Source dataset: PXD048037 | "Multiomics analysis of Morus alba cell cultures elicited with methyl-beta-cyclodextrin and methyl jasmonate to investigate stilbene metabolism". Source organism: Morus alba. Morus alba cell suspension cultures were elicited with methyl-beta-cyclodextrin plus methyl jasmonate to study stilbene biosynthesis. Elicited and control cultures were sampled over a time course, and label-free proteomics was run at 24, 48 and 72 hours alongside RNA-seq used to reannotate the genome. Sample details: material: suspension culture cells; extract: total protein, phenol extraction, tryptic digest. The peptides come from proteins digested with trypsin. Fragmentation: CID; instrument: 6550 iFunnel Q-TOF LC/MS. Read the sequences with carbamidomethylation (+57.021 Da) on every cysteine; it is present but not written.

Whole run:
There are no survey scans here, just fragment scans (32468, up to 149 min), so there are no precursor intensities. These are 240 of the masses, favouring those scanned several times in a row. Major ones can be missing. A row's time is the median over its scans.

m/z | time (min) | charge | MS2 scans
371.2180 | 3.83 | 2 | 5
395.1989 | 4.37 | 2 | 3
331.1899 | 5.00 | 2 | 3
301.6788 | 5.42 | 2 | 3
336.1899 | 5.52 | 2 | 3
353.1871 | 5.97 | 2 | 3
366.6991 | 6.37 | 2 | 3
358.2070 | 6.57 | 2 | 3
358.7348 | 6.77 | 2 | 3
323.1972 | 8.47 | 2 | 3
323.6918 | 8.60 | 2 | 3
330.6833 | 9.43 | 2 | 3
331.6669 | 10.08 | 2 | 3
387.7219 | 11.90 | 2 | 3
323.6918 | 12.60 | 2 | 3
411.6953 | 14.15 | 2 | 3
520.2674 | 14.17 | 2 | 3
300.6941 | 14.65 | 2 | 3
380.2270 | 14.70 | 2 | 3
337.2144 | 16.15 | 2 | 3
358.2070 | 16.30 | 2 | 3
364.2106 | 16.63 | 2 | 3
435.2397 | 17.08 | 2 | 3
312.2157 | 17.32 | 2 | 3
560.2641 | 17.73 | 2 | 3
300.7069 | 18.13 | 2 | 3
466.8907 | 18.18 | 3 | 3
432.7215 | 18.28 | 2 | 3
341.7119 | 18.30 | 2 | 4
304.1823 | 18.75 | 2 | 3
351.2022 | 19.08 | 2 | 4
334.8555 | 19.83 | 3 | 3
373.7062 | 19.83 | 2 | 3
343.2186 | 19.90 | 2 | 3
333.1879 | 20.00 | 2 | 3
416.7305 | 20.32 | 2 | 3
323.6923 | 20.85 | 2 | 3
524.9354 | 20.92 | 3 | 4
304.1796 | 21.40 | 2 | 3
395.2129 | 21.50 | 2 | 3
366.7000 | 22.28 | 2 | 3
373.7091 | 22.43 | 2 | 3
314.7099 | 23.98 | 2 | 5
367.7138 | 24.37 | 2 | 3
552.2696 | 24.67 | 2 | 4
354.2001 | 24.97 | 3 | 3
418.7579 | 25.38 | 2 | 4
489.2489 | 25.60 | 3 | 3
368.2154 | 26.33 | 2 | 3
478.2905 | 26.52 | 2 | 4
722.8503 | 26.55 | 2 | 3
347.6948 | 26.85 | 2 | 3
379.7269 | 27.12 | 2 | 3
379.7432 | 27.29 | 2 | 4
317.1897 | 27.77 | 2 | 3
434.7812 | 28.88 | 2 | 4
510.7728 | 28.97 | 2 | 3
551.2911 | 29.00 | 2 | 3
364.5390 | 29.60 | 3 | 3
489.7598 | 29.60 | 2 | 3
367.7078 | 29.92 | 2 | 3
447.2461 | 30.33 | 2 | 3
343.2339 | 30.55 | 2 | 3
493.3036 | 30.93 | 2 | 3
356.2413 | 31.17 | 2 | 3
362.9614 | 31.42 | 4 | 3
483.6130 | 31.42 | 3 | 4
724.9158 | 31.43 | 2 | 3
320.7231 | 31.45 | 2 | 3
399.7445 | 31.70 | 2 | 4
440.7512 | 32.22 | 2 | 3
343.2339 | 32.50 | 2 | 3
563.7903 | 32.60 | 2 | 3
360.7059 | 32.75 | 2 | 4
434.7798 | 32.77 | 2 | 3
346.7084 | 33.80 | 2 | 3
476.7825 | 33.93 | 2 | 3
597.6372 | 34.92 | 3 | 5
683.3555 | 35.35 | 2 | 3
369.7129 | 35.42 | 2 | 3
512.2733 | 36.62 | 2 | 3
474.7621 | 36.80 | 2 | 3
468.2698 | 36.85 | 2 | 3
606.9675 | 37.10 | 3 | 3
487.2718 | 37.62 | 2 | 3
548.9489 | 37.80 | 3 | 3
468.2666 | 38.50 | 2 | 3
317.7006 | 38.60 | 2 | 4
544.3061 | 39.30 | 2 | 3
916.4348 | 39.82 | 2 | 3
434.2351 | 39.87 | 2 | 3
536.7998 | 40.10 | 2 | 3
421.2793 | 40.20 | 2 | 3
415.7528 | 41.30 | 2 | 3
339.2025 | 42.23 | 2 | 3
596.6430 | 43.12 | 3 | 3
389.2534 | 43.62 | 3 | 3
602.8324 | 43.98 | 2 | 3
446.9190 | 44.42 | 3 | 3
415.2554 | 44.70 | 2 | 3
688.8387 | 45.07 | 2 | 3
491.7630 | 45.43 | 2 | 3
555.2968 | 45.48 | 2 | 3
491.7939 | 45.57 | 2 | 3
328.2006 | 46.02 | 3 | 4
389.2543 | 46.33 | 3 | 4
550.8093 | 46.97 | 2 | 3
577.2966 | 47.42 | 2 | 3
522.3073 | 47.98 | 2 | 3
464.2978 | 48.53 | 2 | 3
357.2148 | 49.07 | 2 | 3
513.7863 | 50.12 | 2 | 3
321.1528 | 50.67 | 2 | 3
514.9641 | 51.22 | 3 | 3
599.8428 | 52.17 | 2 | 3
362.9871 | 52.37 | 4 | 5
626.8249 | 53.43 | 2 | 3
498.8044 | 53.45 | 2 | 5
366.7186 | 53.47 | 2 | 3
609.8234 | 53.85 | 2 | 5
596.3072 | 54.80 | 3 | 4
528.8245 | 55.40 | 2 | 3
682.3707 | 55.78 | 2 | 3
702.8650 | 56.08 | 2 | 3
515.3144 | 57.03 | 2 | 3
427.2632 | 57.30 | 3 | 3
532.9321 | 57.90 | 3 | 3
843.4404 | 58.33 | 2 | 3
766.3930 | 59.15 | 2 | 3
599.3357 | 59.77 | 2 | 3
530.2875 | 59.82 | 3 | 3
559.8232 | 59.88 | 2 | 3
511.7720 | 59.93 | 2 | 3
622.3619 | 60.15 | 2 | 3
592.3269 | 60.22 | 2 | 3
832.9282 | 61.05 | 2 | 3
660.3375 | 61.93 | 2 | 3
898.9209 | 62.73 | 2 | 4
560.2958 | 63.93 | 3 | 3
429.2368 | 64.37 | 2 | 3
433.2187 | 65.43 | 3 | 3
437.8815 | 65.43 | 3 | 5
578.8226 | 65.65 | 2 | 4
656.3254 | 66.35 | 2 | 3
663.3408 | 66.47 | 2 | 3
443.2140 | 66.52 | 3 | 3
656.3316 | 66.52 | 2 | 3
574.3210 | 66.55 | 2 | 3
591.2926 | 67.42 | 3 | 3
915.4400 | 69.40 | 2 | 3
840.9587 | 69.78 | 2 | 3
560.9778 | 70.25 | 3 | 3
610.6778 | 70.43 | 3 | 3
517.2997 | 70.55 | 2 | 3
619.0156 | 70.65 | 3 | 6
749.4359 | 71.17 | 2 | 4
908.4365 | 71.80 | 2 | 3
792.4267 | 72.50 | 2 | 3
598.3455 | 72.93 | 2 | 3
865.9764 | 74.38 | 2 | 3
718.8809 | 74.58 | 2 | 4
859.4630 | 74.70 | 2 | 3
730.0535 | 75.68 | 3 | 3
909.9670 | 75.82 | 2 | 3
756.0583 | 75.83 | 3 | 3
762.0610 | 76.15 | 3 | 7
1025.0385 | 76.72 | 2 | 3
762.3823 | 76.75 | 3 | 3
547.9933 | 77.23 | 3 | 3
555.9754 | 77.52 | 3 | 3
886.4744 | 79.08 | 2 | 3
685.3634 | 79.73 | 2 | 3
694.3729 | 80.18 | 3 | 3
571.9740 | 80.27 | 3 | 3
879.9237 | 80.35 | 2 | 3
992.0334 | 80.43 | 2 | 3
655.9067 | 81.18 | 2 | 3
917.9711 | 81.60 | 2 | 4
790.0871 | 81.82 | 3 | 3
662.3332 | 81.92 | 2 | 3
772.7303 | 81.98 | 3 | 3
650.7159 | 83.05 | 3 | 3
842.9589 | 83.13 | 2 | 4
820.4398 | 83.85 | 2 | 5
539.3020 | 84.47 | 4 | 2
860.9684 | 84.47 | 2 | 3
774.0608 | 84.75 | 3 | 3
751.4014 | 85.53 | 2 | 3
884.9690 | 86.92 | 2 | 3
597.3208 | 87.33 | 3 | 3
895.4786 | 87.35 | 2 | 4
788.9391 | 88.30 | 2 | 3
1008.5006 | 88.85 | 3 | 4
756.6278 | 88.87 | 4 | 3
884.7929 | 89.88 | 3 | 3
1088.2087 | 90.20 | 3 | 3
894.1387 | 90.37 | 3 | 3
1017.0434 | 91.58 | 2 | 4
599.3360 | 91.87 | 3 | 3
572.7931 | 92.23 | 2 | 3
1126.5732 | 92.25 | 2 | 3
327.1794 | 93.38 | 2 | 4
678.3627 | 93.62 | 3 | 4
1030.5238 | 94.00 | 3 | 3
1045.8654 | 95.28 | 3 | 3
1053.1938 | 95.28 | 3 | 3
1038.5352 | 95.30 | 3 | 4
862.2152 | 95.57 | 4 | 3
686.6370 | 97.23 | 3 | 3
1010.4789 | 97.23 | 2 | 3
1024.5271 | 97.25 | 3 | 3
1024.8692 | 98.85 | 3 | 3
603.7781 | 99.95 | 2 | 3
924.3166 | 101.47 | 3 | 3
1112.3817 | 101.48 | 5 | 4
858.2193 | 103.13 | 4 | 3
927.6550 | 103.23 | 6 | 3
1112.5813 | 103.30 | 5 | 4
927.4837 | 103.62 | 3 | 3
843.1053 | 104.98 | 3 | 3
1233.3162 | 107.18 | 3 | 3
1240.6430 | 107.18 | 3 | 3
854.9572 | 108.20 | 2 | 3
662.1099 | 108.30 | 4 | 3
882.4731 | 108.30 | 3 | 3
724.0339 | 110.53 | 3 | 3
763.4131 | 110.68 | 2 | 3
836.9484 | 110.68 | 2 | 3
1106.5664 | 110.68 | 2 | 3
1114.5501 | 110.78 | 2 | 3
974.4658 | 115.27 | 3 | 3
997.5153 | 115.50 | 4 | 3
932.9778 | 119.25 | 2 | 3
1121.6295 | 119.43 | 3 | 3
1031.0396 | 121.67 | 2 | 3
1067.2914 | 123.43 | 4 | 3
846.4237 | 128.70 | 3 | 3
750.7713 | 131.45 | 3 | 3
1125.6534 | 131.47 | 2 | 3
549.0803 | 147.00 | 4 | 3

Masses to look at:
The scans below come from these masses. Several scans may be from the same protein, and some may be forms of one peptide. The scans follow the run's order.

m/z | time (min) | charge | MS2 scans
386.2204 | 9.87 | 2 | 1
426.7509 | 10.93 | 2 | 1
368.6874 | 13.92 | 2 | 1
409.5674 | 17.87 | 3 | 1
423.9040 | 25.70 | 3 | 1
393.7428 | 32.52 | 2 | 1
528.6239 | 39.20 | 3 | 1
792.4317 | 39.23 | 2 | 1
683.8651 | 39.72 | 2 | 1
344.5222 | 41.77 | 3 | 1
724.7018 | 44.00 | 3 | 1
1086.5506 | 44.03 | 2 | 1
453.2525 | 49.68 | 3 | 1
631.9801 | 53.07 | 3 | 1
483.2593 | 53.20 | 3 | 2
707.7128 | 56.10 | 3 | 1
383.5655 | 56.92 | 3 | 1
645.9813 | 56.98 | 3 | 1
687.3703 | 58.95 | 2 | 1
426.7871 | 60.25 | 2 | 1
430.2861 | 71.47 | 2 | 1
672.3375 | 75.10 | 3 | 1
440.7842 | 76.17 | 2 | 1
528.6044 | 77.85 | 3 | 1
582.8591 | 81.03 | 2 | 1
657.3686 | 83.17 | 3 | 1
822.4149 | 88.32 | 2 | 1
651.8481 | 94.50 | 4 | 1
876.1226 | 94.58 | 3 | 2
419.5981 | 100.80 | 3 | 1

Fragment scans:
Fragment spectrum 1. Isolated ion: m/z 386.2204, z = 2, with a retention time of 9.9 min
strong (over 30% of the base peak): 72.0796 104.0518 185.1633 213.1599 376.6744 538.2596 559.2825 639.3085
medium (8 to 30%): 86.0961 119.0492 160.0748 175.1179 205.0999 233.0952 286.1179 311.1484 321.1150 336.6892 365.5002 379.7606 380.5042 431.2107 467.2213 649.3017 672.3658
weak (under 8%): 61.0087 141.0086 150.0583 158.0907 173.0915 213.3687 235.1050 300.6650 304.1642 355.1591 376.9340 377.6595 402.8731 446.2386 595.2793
Peak assignments: y1 +R 175.1179, y2 +T(+27.99) 304.1642, y5 +GTP 559.2825, y6 +L 672.3658, y6 2+ 336.6892, b2 +VL 213.1599, y1-NH3 158.0907, a2 185.1633, V immonium 72.0796, L/I immonium 86.0961
Plausible peptides: {"VLGTPT(+27.99)R": 0.65, "VLGT(+27.99)PTR": 0.25}
From: Shaggy-related protein kinase epsilon (L484_020526, W9SBA1, Morus notabilis)

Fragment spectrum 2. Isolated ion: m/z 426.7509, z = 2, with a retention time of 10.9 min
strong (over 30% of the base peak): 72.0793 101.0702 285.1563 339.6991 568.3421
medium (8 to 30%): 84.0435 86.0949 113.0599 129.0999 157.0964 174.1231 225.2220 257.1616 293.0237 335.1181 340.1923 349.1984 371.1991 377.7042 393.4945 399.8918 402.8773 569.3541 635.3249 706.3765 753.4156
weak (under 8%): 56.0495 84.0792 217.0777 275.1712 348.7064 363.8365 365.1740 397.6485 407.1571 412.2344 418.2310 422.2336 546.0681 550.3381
Peak assignments: y2 +QK 275.1712, y5 +PPV 568.3421, y6 2+ +Q 348.7064, y7 +G 753.4156, b2 +VG 157.0964, b3 +Q 285.1563, b7 706.3765, y6-NH3 2+ 340.1923, a2 129.0999, a3 257.1616, precursor-NH3 2+ 418.2310, V immonium 72.0793, Q-NH3 immonium 84.0435, K-NH3 immonium 84.0792, Q immonium 101.0702
Plausible peptides: {"VGQPPVQK": 0.95}
From: Single-stranded DNA-binding protein (L484_006897, W9S301, Morus notabilis)

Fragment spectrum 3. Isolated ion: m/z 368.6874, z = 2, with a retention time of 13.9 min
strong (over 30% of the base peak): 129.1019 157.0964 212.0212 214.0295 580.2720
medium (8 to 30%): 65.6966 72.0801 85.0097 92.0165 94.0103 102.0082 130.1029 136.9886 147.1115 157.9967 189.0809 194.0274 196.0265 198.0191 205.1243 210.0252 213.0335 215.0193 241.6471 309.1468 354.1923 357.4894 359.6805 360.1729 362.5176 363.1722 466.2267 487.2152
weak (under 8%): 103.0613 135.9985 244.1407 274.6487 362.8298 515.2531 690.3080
Peak assignments: y1 +K 147.1115, y4 +DGF 466.2267, y5 +N 580.2720, b2 +GV 157.0964, a2 129.1019, precursor-H2O 2+ 359.6805, precursor-NH3 2+ 360.1729, V immonium 72.0801
Plausible peptides: {"GVNDGFK": 0.85}
From: Aspartyl aminopeptidase (L484_002684, W9S8L4, Morus notabilis)

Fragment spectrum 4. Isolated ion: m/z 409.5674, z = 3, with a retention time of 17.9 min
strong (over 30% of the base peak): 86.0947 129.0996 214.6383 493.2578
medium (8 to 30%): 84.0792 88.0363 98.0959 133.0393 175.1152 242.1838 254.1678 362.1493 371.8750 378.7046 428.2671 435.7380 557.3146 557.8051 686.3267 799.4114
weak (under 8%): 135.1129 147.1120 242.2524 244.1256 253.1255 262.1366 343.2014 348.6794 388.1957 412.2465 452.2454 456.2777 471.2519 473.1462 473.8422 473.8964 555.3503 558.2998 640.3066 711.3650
Peak assignments: y1 +R 175.1152, y3 +PR 428.2671, y3 2+ 214.6383, y7 2+ 435.7380, y8 2+ +D 493.2578, b2 +IK 242.1838, b4 +DV 456.2777, b5 +V 555.3503, b7 +ED 799.4114, int. KD 244.1256, K-NH3 immonium 84.0792, L/I immonium 86.0947
Plausible peptides: {"IKDVVEDPRR": 0.99}
From: dihydrolipoyllysine-residue succinyltransferase (L484_011938, W9R4B7, Morus notabilis)

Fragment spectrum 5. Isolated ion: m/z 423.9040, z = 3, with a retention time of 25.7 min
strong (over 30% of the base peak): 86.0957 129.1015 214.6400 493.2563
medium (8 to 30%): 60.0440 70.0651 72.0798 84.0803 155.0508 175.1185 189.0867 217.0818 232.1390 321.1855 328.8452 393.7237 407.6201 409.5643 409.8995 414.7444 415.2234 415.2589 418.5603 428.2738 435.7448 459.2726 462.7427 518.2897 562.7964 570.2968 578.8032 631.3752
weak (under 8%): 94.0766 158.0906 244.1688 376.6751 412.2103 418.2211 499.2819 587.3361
Compared with scan 4, the neutral mass is about 43.01 Da heavier. The peaks in common include scan 4's y1, y3, y3 2+, y7 2+ and y8 2+. Shifted by that mass: that scan's b4 to 499.2819.
Peak assignments: y1 +R 175.1185, y3 +PR 428.2738, y3 2+ 214.6400, y7 2+ 435.7448, y8 2+ +D 493.2563, y9 2+ +K(+43.01) 578.8032, b4 499.2819, y1-NH3 158.0906, y9-NH3 2+ 570.2968, precursor-NH3 3+ 418.2211, P immonium 70.0651, V immonium 72.0798, L/I immonium 86.0957
Plausible peptides: {"IK(+43.01)DVVEDPRR": 0.85}
From: dihydrolipoyllysine-residue succinyltransferase (L484_011938, W9R4B7, Morus notabilis)

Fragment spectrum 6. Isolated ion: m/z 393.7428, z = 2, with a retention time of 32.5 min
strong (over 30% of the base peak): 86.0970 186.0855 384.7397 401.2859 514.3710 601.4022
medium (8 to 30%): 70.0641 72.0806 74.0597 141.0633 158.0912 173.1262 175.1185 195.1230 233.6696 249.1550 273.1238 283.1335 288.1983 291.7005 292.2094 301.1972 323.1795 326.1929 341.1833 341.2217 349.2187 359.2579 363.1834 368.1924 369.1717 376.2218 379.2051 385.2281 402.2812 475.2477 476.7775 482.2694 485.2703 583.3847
Peak assignments: y1 +R 175.1185, y2 +L 288.1983, y3 +I 401.2859, y4 +L 514.3710, y5 +S 601.4022, b2 +AN 186.0855, y5-H2O 583.3847, y6-H2O 2+ 349.2187, b4-H2O 368.1924, b4-NH3 369.1717, a2 158.0912, precursor-H2O 2+ 384.7397, precursor-NH3 2+ 385.2281, L/I immonium 86.0970
Plausible peptides: {"ANSLILR": 0.90}
From: UDP-sugar pyrophosphorylase 1 (L484_000388, W9SNA5, Morus notabilis)

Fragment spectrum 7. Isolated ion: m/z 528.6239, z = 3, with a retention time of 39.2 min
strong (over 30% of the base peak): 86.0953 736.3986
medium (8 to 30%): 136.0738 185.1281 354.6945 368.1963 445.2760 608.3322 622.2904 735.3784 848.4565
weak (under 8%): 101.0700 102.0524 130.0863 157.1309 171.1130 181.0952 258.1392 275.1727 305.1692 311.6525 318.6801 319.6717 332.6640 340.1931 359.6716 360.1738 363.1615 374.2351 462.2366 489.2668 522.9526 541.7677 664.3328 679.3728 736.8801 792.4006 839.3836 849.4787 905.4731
Peak assignments: y2 +QK 275.1727, y3 +V 374.2351, y4 +A 445.2760, y5 +Y 608.3322, y6 +A 679.3728, y6 2+ 340.1931, y7 +G 736.3986, y8 +L 849.4787, b2 +IA 185.1281, b6 664.3328, b7 +A 735.3784, b7 2+ 368.1963, b8 +L 848.4565, b9 +G 905.4731, y1-NH3 130.0863, a2 157.1309, precursor-NH3 3+ 522.9526, int. AV 171.1130, int. YAVQ 462.2366, L/I immonium 86.0953, Q immonium 101.0700, Y immonium 136.0738
Plausible peptides: {"IAVHNEALGAYAVQK": 0.99}
From: Single-stranded DNA-binding protein (L484_006897, W9S301, Morus notabilis)

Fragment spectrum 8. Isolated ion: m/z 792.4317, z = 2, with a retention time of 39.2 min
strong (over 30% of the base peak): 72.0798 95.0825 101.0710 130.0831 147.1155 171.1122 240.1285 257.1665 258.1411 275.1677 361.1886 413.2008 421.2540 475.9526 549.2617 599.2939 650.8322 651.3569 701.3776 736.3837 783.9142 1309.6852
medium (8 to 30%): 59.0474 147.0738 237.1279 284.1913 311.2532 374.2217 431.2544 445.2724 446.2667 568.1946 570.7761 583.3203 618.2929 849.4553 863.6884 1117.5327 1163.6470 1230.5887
The same neutral mass as scan 7, in a different charge state and at about the same time. Recurring here: scan 7's y2, y4 and y7.
Peak assignments: y1 +K 147.1155, y2 +Q 275.1677, y4 +AV 445.2724, y7 +GAY 736.3837, y12 2+ 650.8322, b3 +IAV 284.1913, b4 +H 421.2540, b13 1309.6852, y1-NH3 130.0831, y2-NH3 258.1411, precursor-NH3 2+ 783.9142, V immonium 72.0798, Q immonium 101.0710
Plausible peptides: {"IAVHNEALGAYAVQK": 0.90}
From: Single-stranded DNA-binding protein (L484_006897, W9S301, Morus notabilis)

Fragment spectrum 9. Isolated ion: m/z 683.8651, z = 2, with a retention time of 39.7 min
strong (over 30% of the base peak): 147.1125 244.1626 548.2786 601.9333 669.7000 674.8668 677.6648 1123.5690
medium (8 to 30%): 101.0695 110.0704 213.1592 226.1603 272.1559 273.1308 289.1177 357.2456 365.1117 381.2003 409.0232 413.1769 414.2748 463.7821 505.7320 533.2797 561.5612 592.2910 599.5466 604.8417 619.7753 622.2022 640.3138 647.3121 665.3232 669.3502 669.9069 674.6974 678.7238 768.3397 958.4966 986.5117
Peak assignments: y1 +K 147.1125, y2 +P 244.1626, y3 +I 357.2456, y8 958.4966, y9 2+ +H 548.2786, b3 +ALS 272.1559, b7 768.3397, b9 2+ +LE 505.7320, b10 +I 1123.5690, precursor-H2O 2+ 674.8668, H immonium 110.0704
Plausible peptides: {"ALSHEETLEIPK": 0.98}
From: Gamma carbonic anhydrase-like 2 (L484_010119, W9QC98, Morus notabilis)

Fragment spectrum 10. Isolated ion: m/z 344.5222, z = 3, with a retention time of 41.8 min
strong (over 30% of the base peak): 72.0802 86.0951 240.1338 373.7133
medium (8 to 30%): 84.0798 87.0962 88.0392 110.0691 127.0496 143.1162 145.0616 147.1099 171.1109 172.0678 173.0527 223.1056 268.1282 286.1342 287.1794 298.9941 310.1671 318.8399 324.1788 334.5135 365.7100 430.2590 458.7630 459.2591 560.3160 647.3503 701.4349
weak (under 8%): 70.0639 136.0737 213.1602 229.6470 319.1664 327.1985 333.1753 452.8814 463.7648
Peak assignments: y1 +K 147.1099, y4 +YLH 560.3160, y5 +S 647.3503, y5 2+ 324.1788, y6 2+ +V 373.7133, y7 2+ +I 430.2590, y8 2+ +G 458.7630, b2 +DG 173.0527, b3 +I 286.1342, b3-H2O 268.1282, a1 88.0392, a2 145.0616, int. GI-CO 143.1162, int. GI 171.1109, int. IV 213.1602, V immonium 72.0802, K-NH3 immonium 84.0798, L/I immonium 86.0951, H immonium 110.0691, Y immonium 136.0737
Plausible peptides: {"DGIVSYLHK": 0.99}
From: Aspartyl aminopeptidase (L484_002684, W9S8L4, Morus notabilis)

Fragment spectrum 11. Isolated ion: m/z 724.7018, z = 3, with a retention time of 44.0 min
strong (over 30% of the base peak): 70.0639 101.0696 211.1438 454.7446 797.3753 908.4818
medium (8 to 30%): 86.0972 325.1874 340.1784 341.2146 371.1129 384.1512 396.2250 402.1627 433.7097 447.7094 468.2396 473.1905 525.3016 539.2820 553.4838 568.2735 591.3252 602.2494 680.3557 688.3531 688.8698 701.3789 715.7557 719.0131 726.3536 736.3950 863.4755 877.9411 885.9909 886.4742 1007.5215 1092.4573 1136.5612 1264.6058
Peak assignments: y3 +PPK 341.2146, y5 +PS 525.3016, y9 908.4818, y9 2+ 454.7446, y13 2+ 688.3531, b5 402.1627, b8 +PQV 726.3536, b9 +A 797.3753, b11 +PL 1007.5215, b12 +E 1136.5612, b13 +Q 1264.6058, b5-H2O 384.1512, precursor-NH3 3+ 719.0131, int. PL 211.1438, int. PQV 325.1874, int. APQV 396.2250, int. PASQPS 568.2735, P immonium 70.0639, L/I immonium 86.0972, Q immonium 101.0696
Plausible peptides: {"SGEGAPQVAPLEQPASQPSPPK": 0.90}
From: dihydrolipoyllysine-residue succinyltransferase (L484_011938, W9R4B7, Morus notabilis)

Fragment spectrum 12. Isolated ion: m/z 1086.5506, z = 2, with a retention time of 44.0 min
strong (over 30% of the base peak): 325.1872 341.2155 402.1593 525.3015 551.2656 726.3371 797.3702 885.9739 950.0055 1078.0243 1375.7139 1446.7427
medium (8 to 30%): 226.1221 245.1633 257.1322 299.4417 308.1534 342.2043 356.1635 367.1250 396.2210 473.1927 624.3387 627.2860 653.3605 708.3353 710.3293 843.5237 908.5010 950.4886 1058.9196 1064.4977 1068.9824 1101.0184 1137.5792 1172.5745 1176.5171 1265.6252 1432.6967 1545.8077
Same neutral mass as scan 11, in a different charge state and at about the same time. Shared peaks include that scan's b5, b8, b9, y3, y5 and y9.
Peak assignments: y3 +PPK 341.2155, y5 +PS 525.3015, y6 +Q 653.3605, y9 +PAS 908.5010, y13 1375.7139, y14 +A 1446.7427, y15 +V 1545.8077, y17 2+ +PQ 885.9739, y19 2+ +GA 950.0055, b5 402.1593, b8 +PQV 726.3371, b9 +A 797.3702, b15 1432.6967, b8-H2O 708.3353, precursor-NH3 2+ 1078.0243, int. PQV 325.1872, int. APQV 396.2210
Plausible peptides: {"SGEGAPQVAPLEQPASQPSPPK": 0.90}
From: dihydrolipoyllysine-residue succinyltransferase (L484_011938, W9R4B7, Morus notabilis)

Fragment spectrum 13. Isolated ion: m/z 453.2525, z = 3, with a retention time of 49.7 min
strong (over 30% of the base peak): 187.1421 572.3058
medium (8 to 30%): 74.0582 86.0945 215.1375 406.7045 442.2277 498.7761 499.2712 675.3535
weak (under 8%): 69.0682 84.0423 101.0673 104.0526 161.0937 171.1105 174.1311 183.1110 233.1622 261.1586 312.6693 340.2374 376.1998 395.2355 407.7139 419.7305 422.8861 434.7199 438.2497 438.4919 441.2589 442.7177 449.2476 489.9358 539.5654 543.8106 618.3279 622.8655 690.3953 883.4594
Peak assignments: y5 618.3279, y6 +G 675.3535, y7 2+ +H 406.7045, y8 +A 883.4594, y8 2+ 442.2277, y9 2+ +I 498.7761, y10 2+ +F 572.3058, b2 +TI 215.1375, y3-NH3 376.1998, a1 74.0582, a2 187.1421, int. IF-CO 233.1622, int. IF 261.1586, L/I immonium 86.0945
Plausible peptides: {"TIFIAHGPQFAR": 0.99}
From: Ectonucleotide pyrophosphatase/phosphodiesterase family member 3 (L484_027266, W9QS48, Morus notabilis)

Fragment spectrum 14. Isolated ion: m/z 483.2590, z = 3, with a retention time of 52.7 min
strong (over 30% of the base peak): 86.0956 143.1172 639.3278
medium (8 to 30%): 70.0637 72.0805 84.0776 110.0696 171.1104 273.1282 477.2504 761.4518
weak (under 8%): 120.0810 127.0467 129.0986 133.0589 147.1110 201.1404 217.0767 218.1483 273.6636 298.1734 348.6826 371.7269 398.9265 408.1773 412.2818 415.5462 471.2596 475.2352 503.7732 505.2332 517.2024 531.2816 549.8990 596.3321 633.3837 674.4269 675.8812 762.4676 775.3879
Peak assignments: y1 +K 147.1110, y2 +A 218.1483, y7 761.4518, y9 2+ +YH 531.2816, y11 2+ +SE 639.3278, b2 +GL 171.1104, a2 143.1172, precursor-H2O 3+ 477.2504, int. PIS 298.1734, int. SEYH 517.2024, P immonium 70.0637, V immonium 72.0805, L/I immonium 86.0956, H immonium 110.0696, F immonium 120.0810
Plausible peptides: {"GLSEYHPISFVAK": 0.90}
From: Alpha-L-arabinofuranosidase B arabinose-binding domain-containing protein (L484_007961, W9QXE7, Morus notabilis)

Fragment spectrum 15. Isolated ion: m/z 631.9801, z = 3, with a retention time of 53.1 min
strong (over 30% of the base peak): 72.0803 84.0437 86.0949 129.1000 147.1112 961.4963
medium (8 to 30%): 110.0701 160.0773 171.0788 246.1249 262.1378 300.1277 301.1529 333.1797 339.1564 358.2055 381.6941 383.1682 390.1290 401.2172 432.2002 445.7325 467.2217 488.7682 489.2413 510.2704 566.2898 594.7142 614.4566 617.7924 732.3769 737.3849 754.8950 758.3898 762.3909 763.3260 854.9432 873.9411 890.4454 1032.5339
Peak assignments: y1 +K 147.1112, y2 +D 262.1378, y3 +A 333.1797, y7 762.3909, y8 +Q 890.4454, y8 2+ 445.7325, y9 +A 961.4963, y10 +A 1032.5339, b8 763.3260, y1-H2O 129.1000, y15-H2O 2+ 758.3898, y18-H2O 2+ 873.9411, int. MAVV 401.2172, V immonium 72.0803, E-H2O immonium 84.0437, L/I immonium 86.0949
Plausible peptides: {"ESGSTMAVVAAQTQSIADK": 0.90}
From: Triosephosphate isomerase (L484_025239, W9S4U6, Morus notabilis)

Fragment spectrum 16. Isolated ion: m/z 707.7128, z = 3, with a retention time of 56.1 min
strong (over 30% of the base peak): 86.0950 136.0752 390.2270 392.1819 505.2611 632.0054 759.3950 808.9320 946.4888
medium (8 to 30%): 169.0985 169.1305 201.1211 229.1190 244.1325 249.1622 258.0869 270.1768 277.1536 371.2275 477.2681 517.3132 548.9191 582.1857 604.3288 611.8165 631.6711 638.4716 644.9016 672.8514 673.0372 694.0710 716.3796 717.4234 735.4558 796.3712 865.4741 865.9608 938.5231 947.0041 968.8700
Peak assignments: y4 390.2270, y15 2+ 759.3950, y17 2+ +LV 865.4741, y18 2+ +Y 947.0041, y18 3+ 631.6711, b2 +LD 229.1190, b3 +Y 392.1819, b4 +L 505.2611, b5 +V 604.3288, b15 2+ 808.9320, y5-H2O 2+ 244.1325, a2 201.1211, a4 477.2681, int. YL 277.1536, L/I immonium 86.0950, Y immonium 136.0752, y18 3+ isotope 632.0054
Plausible peptides: {"LDYLVSSRPTAVNLSDAATK": 0.90}
From: Methylthioribose-1-phosphate isomerase (L484_027414, W9QSI1, Morus notabilis)

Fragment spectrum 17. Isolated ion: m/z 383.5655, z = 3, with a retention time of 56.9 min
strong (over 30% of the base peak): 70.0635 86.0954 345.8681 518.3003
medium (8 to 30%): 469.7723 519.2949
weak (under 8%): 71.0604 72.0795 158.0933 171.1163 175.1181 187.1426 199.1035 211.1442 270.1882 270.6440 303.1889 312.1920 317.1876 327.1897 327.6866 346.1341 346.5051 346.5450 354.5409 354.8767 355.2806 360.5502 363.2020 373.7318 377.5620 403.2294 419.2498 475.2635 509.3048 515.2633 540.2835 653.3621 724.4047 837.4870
Peak assignments: y1 +R 175.1181, y3 +LD 403.2294, y4 +H 540.2835, y4 2+ 270.6440, y5 +I 653.3621, y5 2+ 327.1897, y6 +A 724.4047, y7 +L 837.4870, y7 2+ 419.2498, y8 2+ +T 469.7723, y9 2+ +P 518.3003, y9 3+ 345.8681, b2 +IP 211.1442, b3 +T 312.1920, b7 2+ 373.7318, y1-NH3 158.0933, y9-H2O 2+ 509.3048, precursor-H2O 3+ 377.5620, P immonium 70.0635, L/I immonium 86.0954
Plausible peptides: {"IPTLAIHLDR": 0.99}
From: Aspartyl aminopeptidase (L484_002684, W9S8L4, Morus notabilis)

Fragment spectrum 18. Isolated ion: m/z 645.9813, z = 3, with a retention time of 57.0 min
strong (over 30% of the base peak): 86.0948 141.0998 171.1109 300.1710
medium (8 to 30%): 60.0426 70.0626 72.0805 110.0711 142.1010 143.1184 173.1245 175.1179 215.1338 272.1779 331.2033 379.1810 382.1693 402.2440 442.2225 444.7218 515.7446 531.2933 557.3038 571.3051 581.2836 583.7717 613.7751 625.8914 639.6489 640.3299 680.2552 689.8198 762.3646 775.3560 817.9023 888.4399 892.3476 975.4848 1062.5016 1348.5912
Peak assignments: y1 +R 175.1179, y3 +GV 331.2033, y4 +A 402.2440, y5 +E 531.2933, y7 +ED 775.3560, y8 +L 888.4399, y8 2+ 444.7218, y10 +SS 1062.5016, b2 +GL 171.1109, b6 571.3051, y7-H2O 2+ 379.1810, y13-NH3 1348.5912, b7-H2O 640.3299, a2 143.1184, V immonium 72.0805, L/I immonium 86.0948
Plausible peptides: {"GLIDATSSESSLEDEAGVR": 0.90}
From: Aspartyl aminopeptidase (L484_002684, W9S8L4, Morus notabilis)

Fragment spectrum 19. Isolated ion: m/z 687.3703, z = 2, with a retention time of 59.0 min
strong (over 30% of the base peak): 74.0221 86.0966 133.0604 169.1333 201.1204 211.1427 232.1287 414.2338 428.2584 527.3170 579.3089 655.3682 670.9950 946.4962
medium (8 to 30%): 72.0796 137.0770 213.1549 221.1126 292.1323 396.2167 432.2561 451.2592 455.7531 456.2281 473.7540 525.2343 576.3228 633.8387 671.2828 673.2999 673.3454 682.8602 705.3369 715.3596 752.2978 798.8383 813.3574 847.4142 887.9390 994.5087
Peak assignments: y1 +N 133.0604, y2 +V 232.1287, b5 414.2338, b6 +L 527.3170, b9 +QYQ 946.4962, V immonium 72.0796, L/I immonium 86.0966
Plausible peptides: {"AAISALQYQPVVN": 0.90}
From: dihydrolipoyllysine-residue succinyltransferase (L484_011938, W9R4B7, Morus notabilis)

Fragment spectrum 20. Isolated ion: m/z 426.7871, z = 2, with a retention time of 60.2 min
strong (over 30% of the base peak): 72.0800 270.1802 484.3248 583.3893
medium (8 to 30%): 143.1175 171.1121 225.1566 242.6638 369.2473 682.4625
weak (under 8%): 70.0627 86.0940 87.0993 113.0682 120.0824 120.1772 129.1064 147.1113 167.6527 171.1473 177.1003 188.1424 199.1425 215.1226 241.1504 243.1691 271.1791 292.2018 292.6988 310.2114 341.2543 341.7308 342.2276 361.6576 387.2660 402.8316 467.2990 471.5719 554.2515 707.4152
Peak assignments: y3 +VLR 387.2660, y4 +P 484.3248, y4 2+ 242.6638, y5 +V 583.3893, y5 2+ 292.2018, y6 +V 682.4625, y6 2+ 341.7308, b2 +GL 171.1121, b3 +V 270.1802, b4 +V 369.2473, y2-NH3 271.1791, y4-NH3 467.2990, a2 143.1175, a4 341.2543, int. VV-CO 171.1473, int. VV 199.1425, int. PVL 310.2114, P immonium 70.0627, V immonium 72.0800, L/I immonium 86.0940
Plausible peptides: {"GLVVPVLR": 0.99}
From: dihydrolipoyllysine-residue succinyltransferase (L484_011938, W9R4B7, Morus notabilis)

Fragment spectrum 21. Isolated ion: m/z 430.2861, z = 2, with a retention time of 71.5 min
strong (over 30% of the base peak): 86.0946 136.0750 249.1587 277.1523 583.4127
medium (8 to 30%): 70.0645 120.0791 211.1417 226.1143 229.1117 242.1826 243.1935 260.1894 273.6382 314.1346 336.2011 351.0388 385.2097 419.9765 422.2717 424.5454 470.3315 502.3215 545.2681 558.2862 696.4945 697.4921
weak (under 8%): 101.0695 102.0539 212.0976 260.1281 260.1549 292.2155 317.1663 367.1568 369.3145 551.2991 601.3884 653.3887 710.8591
Peak assignments: y4 470.3315, y5 +L 583.4127, y6 +L 696.4945, b2 +YL 277.1523, y2-H2O 242.1826, a2 249.1587, int. LP 211.1417, P immonium 70.0645, L/I immonium 86.0946, Y immonium 136.0750
Plausible peptides: {"YLLPILK": 0.85}
From: Purple acid phosphatase (L484_019285, W9RRV1, Morus notabilis)

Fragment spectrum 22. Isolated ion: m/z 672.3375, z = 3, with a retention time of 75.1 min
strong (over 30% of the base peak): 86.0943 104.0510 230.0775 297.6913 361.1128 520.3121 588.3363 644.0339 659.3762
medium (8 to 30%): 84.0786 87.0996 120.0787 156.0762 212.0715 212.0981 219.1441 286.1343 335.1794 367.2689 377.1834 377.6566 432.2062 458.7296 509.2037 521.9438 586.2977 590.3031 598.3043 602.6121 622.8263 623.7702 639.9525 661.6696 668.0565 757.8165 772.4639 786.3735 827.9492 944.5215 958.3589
Peak assignments: y6 588.3363, y7 +A 659.3762, y8 +L 772.4639, y11 2+ +GPI 520.3121, y17 2+ 827.9492, b2 +ND 230.0775, b3 +M 361.1128, b9-H2O 958.3589, L/I immonium 86.0943, M immonium 104.0510
Plausible peptides: {"NDMPCGSTIGPILASGVGIR": 0.90}
From: Aspartyl aminopeptidase (L484_002684, W9S8L4, Morus notabilis)

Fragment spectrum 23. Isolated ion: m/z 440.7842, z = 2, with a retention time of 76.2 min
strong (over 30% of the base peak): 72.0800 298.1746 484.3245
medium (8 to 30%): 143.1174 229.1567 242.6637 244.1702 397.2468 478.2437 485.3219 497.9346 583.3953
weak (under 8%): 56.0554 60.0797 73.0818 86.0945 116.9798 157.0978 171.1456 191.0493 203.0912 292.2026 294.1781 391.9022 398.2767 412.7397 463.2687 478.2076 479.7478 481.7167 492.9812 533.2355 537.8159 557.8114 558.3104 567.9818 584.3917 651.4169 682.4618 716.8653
Against scan 20, this peptide measures about 27.99 Da heavier. Shared peaks include that scan's y4, y4 2+, y5, y5 2+ and y6. Moved by the same mass: that scan's b3 to 298.1746, b4 to 397.2468.
Peak assignments: y4 484.3245, y4 2+ 242.6637, y5 +V 583.3953, y5 2+ 292.2026, y6 +V 682.4618, y7 2+ +L 398.2767, b3 +(+27.99)-GLV 298.1746, b4 +V 397.2468, V immonium 72.0800, L/I immonium 86.0945
Plausible peptides: {"(+27.99)-GLVVPVLR": 0.85}
From: dihydrolipoyllysine-residue succinyltransferase (L484_011938, W9R4B7, Morus notabilis)

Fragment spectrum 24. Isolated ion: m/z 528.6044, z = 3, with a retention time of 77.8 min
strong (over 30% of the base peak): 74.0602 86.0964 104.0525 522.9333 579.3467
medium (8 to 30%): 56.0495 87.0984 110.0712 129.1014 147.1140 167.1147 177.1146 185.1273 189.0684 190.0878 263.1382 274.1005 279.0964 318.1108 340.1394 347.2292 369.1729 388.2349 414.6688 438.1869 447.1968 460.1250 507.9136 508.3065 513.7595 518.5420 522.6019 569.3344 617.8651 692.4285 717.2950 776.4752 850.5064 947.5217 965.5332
Peak assignments: y1 +K 147.1140, y1 2+ 74.0602, y4 +TFL 508.3065, y5 +A 579.3467, y6 +L 692.4285, y8 +GT 850.5064, y9 +D 965.5332, b2 +MG 189.0684, b3 +E 318.1108, y1-H2O 129.1014, y7-H2O 2+ 388.2349, y9-H2O 947.5217, precursor-H2O 3+ 522.6019, precursor-NH3 3+ 522.9333, int. LA 185.1273, int. GES 274.1005, L/I immonium 86.0964, M immonium 104.0525, L/I immonium isotope 87.0984
Plausible peptides: {"MGESITDGTLATFLK": 0.99}
From: dihydrolipoyllysine-residue succinyltransferase (L484_011938, W9R4B7, Morus notabilis)

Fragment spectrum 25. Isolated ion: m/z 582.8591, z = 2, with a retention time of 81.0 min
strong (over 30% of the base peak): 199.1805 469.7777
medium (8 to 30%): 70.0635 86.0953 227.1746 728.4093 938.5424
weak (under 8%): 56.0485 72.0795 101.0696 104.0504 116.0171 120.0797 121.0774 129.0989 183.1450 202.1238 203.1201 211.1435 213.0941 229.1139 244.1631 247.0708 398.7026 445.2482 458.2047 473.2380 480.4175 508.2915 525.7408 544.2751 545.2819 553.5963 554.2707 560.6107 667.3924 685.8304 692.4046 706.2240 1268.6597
Peak assignments: y2 +PK 244.1631, y6 728.4093, y8 +PL 938.5424, y8 2+ 469.7777, b2 +II 227.1746, a2 199.1805, int. IP 211.1435, P immonium 70.0635, L/I immonium 86.0953, Q immonium 101.0696
Plausible peptides: {"IIPLGQWLPK": 0.80}
From: Gamma carbonic anhydrase-like 2 (L484_010119, W9QC98, Morus notabilis), if the peptide is right

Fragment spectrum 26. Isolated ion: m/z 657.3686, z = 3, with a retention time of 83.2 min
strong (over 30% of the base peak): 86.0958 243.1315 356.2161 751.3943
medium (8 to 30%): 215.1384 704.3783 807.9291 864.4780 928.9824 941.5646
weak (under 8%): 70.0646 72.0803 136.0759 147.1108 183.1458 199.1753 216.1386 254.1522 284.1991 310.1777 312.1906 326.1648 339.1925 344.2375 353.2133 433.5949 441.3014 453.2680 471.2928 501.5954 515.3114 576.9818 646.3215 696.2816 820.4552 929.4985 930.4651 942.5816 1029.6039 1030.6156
Peak assignments: y1 +K 147.1108, y2 +Y 310.1777, y6 820.4552, y10 2+ 646.3215, y12 2+ +PL 751.3943, y13 2+ +I 807.9291, y14 2+ +L 864.4780, y15 2+ +E 928.9824, b2 +IE 243.1315, b3 +L 356.2161, a2 215.1384, int. ELIP 453.2680, P immonium 70.0646, L/I immonium 86.0958, Y immonium 136.0759
Plausible peptides: {"IELIPLDLQDRPAWYK": 0.90}
From: protein-serine/threonine phosphatase (L484_017250, W9S4N3, Morus notabilis)

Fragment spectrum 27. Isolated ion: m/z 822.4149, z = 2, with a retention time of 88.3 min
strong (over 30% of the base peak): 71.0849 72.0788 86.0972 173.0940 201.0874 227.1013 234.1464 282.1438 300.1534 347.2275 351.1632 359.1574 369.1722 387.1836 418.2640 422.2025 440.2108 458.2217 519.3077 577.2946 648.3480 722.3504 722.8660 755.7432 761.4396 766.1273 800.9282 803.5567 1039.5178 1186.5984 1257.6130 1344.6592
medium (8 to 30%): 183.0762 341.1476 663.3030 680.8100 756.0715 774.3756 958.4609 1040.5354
Peak assignments: y2 +SK 234.1464, y3 +L 347.2275, y4 +A 418.2640, y5 +T 519.3077, y6 +E 648.3480, y7 +I 761.4396, y9 +DY 1039.5178, y10 +F 1186.5984, y11 +A 1257.6130, y12 +S 1344.6592, b2 +EA 201.0874, b3 +V 300.1534, b4 +S 387.1836, b5 +A 458.2217, b2-H2O 183.0762, b3-H2O 282.1438, b4-H2O 369.1722, b5-H2O 440.2108, a2 173.0940, V immonium 72.0788, L/I immonium 86.0972
Plausible peptides: {"EAVSAFDYIETALSK": 0.99}
From: protein-serine/threonine phosphatase (L484_017250, W9S4N3, Morus notabilis)

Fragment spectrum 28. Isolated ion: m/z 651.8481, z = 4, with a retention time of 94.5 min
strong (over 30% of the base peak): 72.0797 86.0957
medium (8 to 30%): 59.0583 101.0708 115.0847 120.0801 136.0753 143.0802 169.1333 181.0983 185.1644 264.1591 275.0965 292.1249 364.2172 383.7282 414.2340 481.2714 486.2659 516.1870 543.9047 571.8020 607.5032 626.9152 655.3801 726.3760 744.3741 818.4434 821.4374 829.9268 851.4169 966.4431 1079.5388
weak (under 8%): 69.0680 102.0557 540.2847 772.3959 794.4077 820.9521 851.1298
Peak assignments: y6 794.4077, y7 +G 851.4169, y8 +D 966.4431, y9 +I 1079.5388, y15 2+ 829.9268, b2 +AA 143.0802, b5 +ISA 414.2340, b7 +LQ 655.3801, b8 +Y 818.4434, y14-H2O 2+ 772.3959, y15-H2O 2+ 820.9521, y15-NH3 2+ 821.4374, a2 115.0847, V immonium 72.0797, L/I immonium 86.0957, Q immonium 101.0708, Y immonium 136.0753
Plausible peptides: {"AAISALQYQPVVNAVIDGDDIIYR": 0.90}
From: dihydrolipoyllysine-residue succinyltransferase (L484_011938, W9R4B7, Morus notabilis)

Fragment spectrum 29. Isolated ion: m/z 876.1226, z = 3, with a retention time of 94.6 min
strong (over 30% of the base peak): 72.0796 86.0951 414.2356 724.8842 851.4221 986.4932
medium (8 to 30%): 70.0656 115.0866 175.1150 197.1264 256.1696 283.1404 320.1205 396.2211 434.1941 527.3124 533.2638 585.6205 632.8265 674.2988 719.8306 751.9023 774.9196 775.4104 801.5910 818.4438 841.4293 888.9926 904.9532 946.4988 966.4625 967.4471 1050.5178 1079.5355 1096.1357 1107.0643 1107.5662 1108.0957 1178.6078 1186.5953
Peak assignments: nothing assigned
Plausible peptides: unknown

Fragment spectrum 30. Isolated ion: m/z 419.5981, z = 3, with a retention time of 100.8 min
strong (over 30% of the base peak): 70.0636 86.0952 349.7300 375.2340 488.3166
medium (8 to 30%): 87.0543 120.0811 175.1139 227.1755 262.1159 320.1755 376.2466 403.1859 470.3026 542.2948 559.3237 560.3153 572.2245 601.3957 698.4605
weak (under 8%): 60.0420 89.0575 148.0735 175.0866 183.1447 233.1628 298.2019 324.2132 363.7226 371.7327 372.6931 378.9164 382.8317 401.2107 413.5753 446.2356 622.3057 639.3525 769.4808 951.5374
Peak assignments: y3 +SLR 375.2340, y4 +L 488.3166, y5 +L 601.3957, y6 +P 698.4605, y6 2+ 349.7300, y7 +A 769.4808, b2 +NF 262.1159, b5 +LLA 559.3237, y4-H2O 470.3026, y7-H2O 2+ 376.2466, b5-NH3 542.2948, b6-NH3 639.3525, a1 87.0543, int. LL 227.1755, P immonium 70.0636, L/I immonium 86.0952, F immonium 120.0811
Plausible peptides: {"NFLLAPLLSLR": 0.65, "ILGM(+15.99)KPLLSIR": 0.35}
From: Alpha-L-arabinofuranosidase B arabinose-binding domain-containing protein (L484_007961, W9QXE7, Morus notabilis), if the peptide is right

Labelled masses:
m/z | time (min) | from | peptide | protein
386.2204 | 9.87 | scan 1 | VLGTPT(+27.99)R (site uncertain) | Shaggy-related protein kinase epsilon (W9SBA1)
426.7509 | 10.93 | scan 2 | VGQPPVQK | Single-stranded DNA-binding protein (W9S301)
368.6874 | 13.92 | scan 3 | GVNDGFK | Aspartyl aminopeptidase (W9S8L4)
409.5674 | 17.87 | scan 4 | IKDVVEDPRR | dihydrolipoyllysine-residue succinyltransferase (W9R4B7)
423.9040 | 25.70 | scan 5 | IK(+43.01)DVVEDPRR | dihydrolipoyllysine-residue succinyltransferase (W9R4B7)
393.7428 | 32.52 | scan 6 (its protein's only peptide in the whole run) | ANSLILR | UDP-sugar pyrophosphorylase 1 (W9SNA5) (rests on one peptide)
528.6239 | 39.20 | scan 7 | IAVHNEALGAYAVQK | Single-stranded DNA-binding protein (W9S301)
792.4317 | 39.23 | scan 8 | IAVHNEALGAYAVQK | Single-stranded DNA-binding protein (W9S301)
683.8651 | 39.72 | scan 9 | ALSHEETLEIPK | Gamma carbonic anhydrase-like 2 (W9QC98)
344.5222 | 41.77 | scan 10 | DGIVSYLHK | Aspartyl aminopeptidase (W9S8L4)
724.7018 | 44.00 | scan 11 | SGEGAPQVAPLEQPASQPSPPK | dihydrolipoyllysine-residue succinyltransferase (W9R4B7)
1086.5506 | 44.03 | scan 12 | SGEGAPQVAPLEQPASQPSPPK | dihydrolipoyllysine-residue succinyltransferase (W9R4B7)
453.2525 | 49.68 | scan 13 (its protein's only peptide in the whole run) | TIFIAHGPQFAR | Ectonucleotide pyrophosphatase/phosphodiesterase family member 3 (W9QS48) (rests on one peptide)
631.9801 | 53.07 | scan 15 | ESGSTMAVVAAQTQSIADK | Triosephosphate isomerase (W9S4U6)
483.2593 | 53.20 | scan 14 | GLSEYHPISFVAK | Alpha-L-arabinofuranosidase B arabinose-binding domain-containing protein (W9QXE7)
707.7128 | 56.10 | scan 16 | LDYLVSSRPTAVNLSDAATK | Methylthioribose-1-phosphate isomerase (W9QSI1)
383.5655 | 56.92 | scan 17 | IPTLAIHLDR | Aspartyl aminopeptidase (W9S8L4)
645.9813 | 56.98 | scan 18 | GLIDATSSESSLEDEAGVR | Aspartyl aminopeptidase (W9S8L4)
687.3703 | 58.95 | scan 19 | AAISALQYQPVVN | dihydrolipoyllysine-residue succinyltransferase (W9R4B7)
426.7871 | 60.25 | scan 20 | GLVVPVLR | dihydrolipoyllysine-residue succinyltransferase (W9R4B7)
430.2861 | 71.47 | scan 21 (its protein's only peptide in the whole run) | YLLPILK | Purple acid phosphatase (W9RRV1) (rests on one peptide)
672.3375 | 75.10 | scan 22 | NDMPCGSTIGPILASGVGIR | Aspartyl aminopeptidase (W9S8L4)
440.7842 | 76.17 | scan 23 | (+27.99)-GLVVPVLR | dihydrolipoyllysine-residue succinyltransferase (W9R4B7)
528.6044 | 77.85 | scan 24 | MGESITDGTLATFLK | dihydrolipoyllysine-residue succinyltransferase (W9R4B7)
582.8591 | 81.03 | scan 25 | IIPLGQWLPK (uncertain) | Gamma carbonic anhydrase-like 2 (W9QC98), if the peptide is right
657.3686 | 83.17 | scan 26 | IELIPLDLQDRPAWYK | protein-serine/threonine phosphatase (W9S4N3)
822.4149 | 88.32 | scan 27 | EAVSAFDYIETALSK | protein-serine/threonine phosphatase (W9S4N3)
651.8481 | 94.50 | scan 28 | AAISALQYQPVVNAVIDGDDIIYR | dihydrolipoyllysine-residue succinyltransferase (W9R4B7)
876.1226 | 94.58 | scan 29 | unknown | -
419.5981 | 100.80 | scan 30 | NFLLAPLLSLR (uncertain) | Alpha-L-arabinofuranosidase B arabinose-binding domain-containing protein (W9QXE7), if the peptide is right

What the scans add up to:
- Scans 2, 7 and 8: 2 peptides of Single-stranded DNA-binding protein (L484_006897, W9S301, Morus notabilis). These scans cover residues 92-99 and 137-151 of its 337 residues.
- Scans 3, 10, 17, 18 and 22: 5 peptides of Aspartyl aminopeptidase (L484_002684, W9S8L4, Morus notabilis). These scans cover residues 161-169, 180-196, 306-324 and 441-460 of its 507 residues.
- Scans 4, 5, 11, 12, 19, 20, 23, 24 and 28: 6 peptides of dihydrolipoyllysine-residue succinyltransferase (L484_011938, W9R4B7, Morus notabilis). These scans cover residues 64-78, 133-154, 260-283, 297-304 and 410-419 of its 424 residues.
- Scans 26 and 27: 2 peptides of protein-serine/threonine phosphatase (L484_017250, W9S4N3, Morus notabilis). These scans cover residues 439-454 and 528-542 of its 635 residues.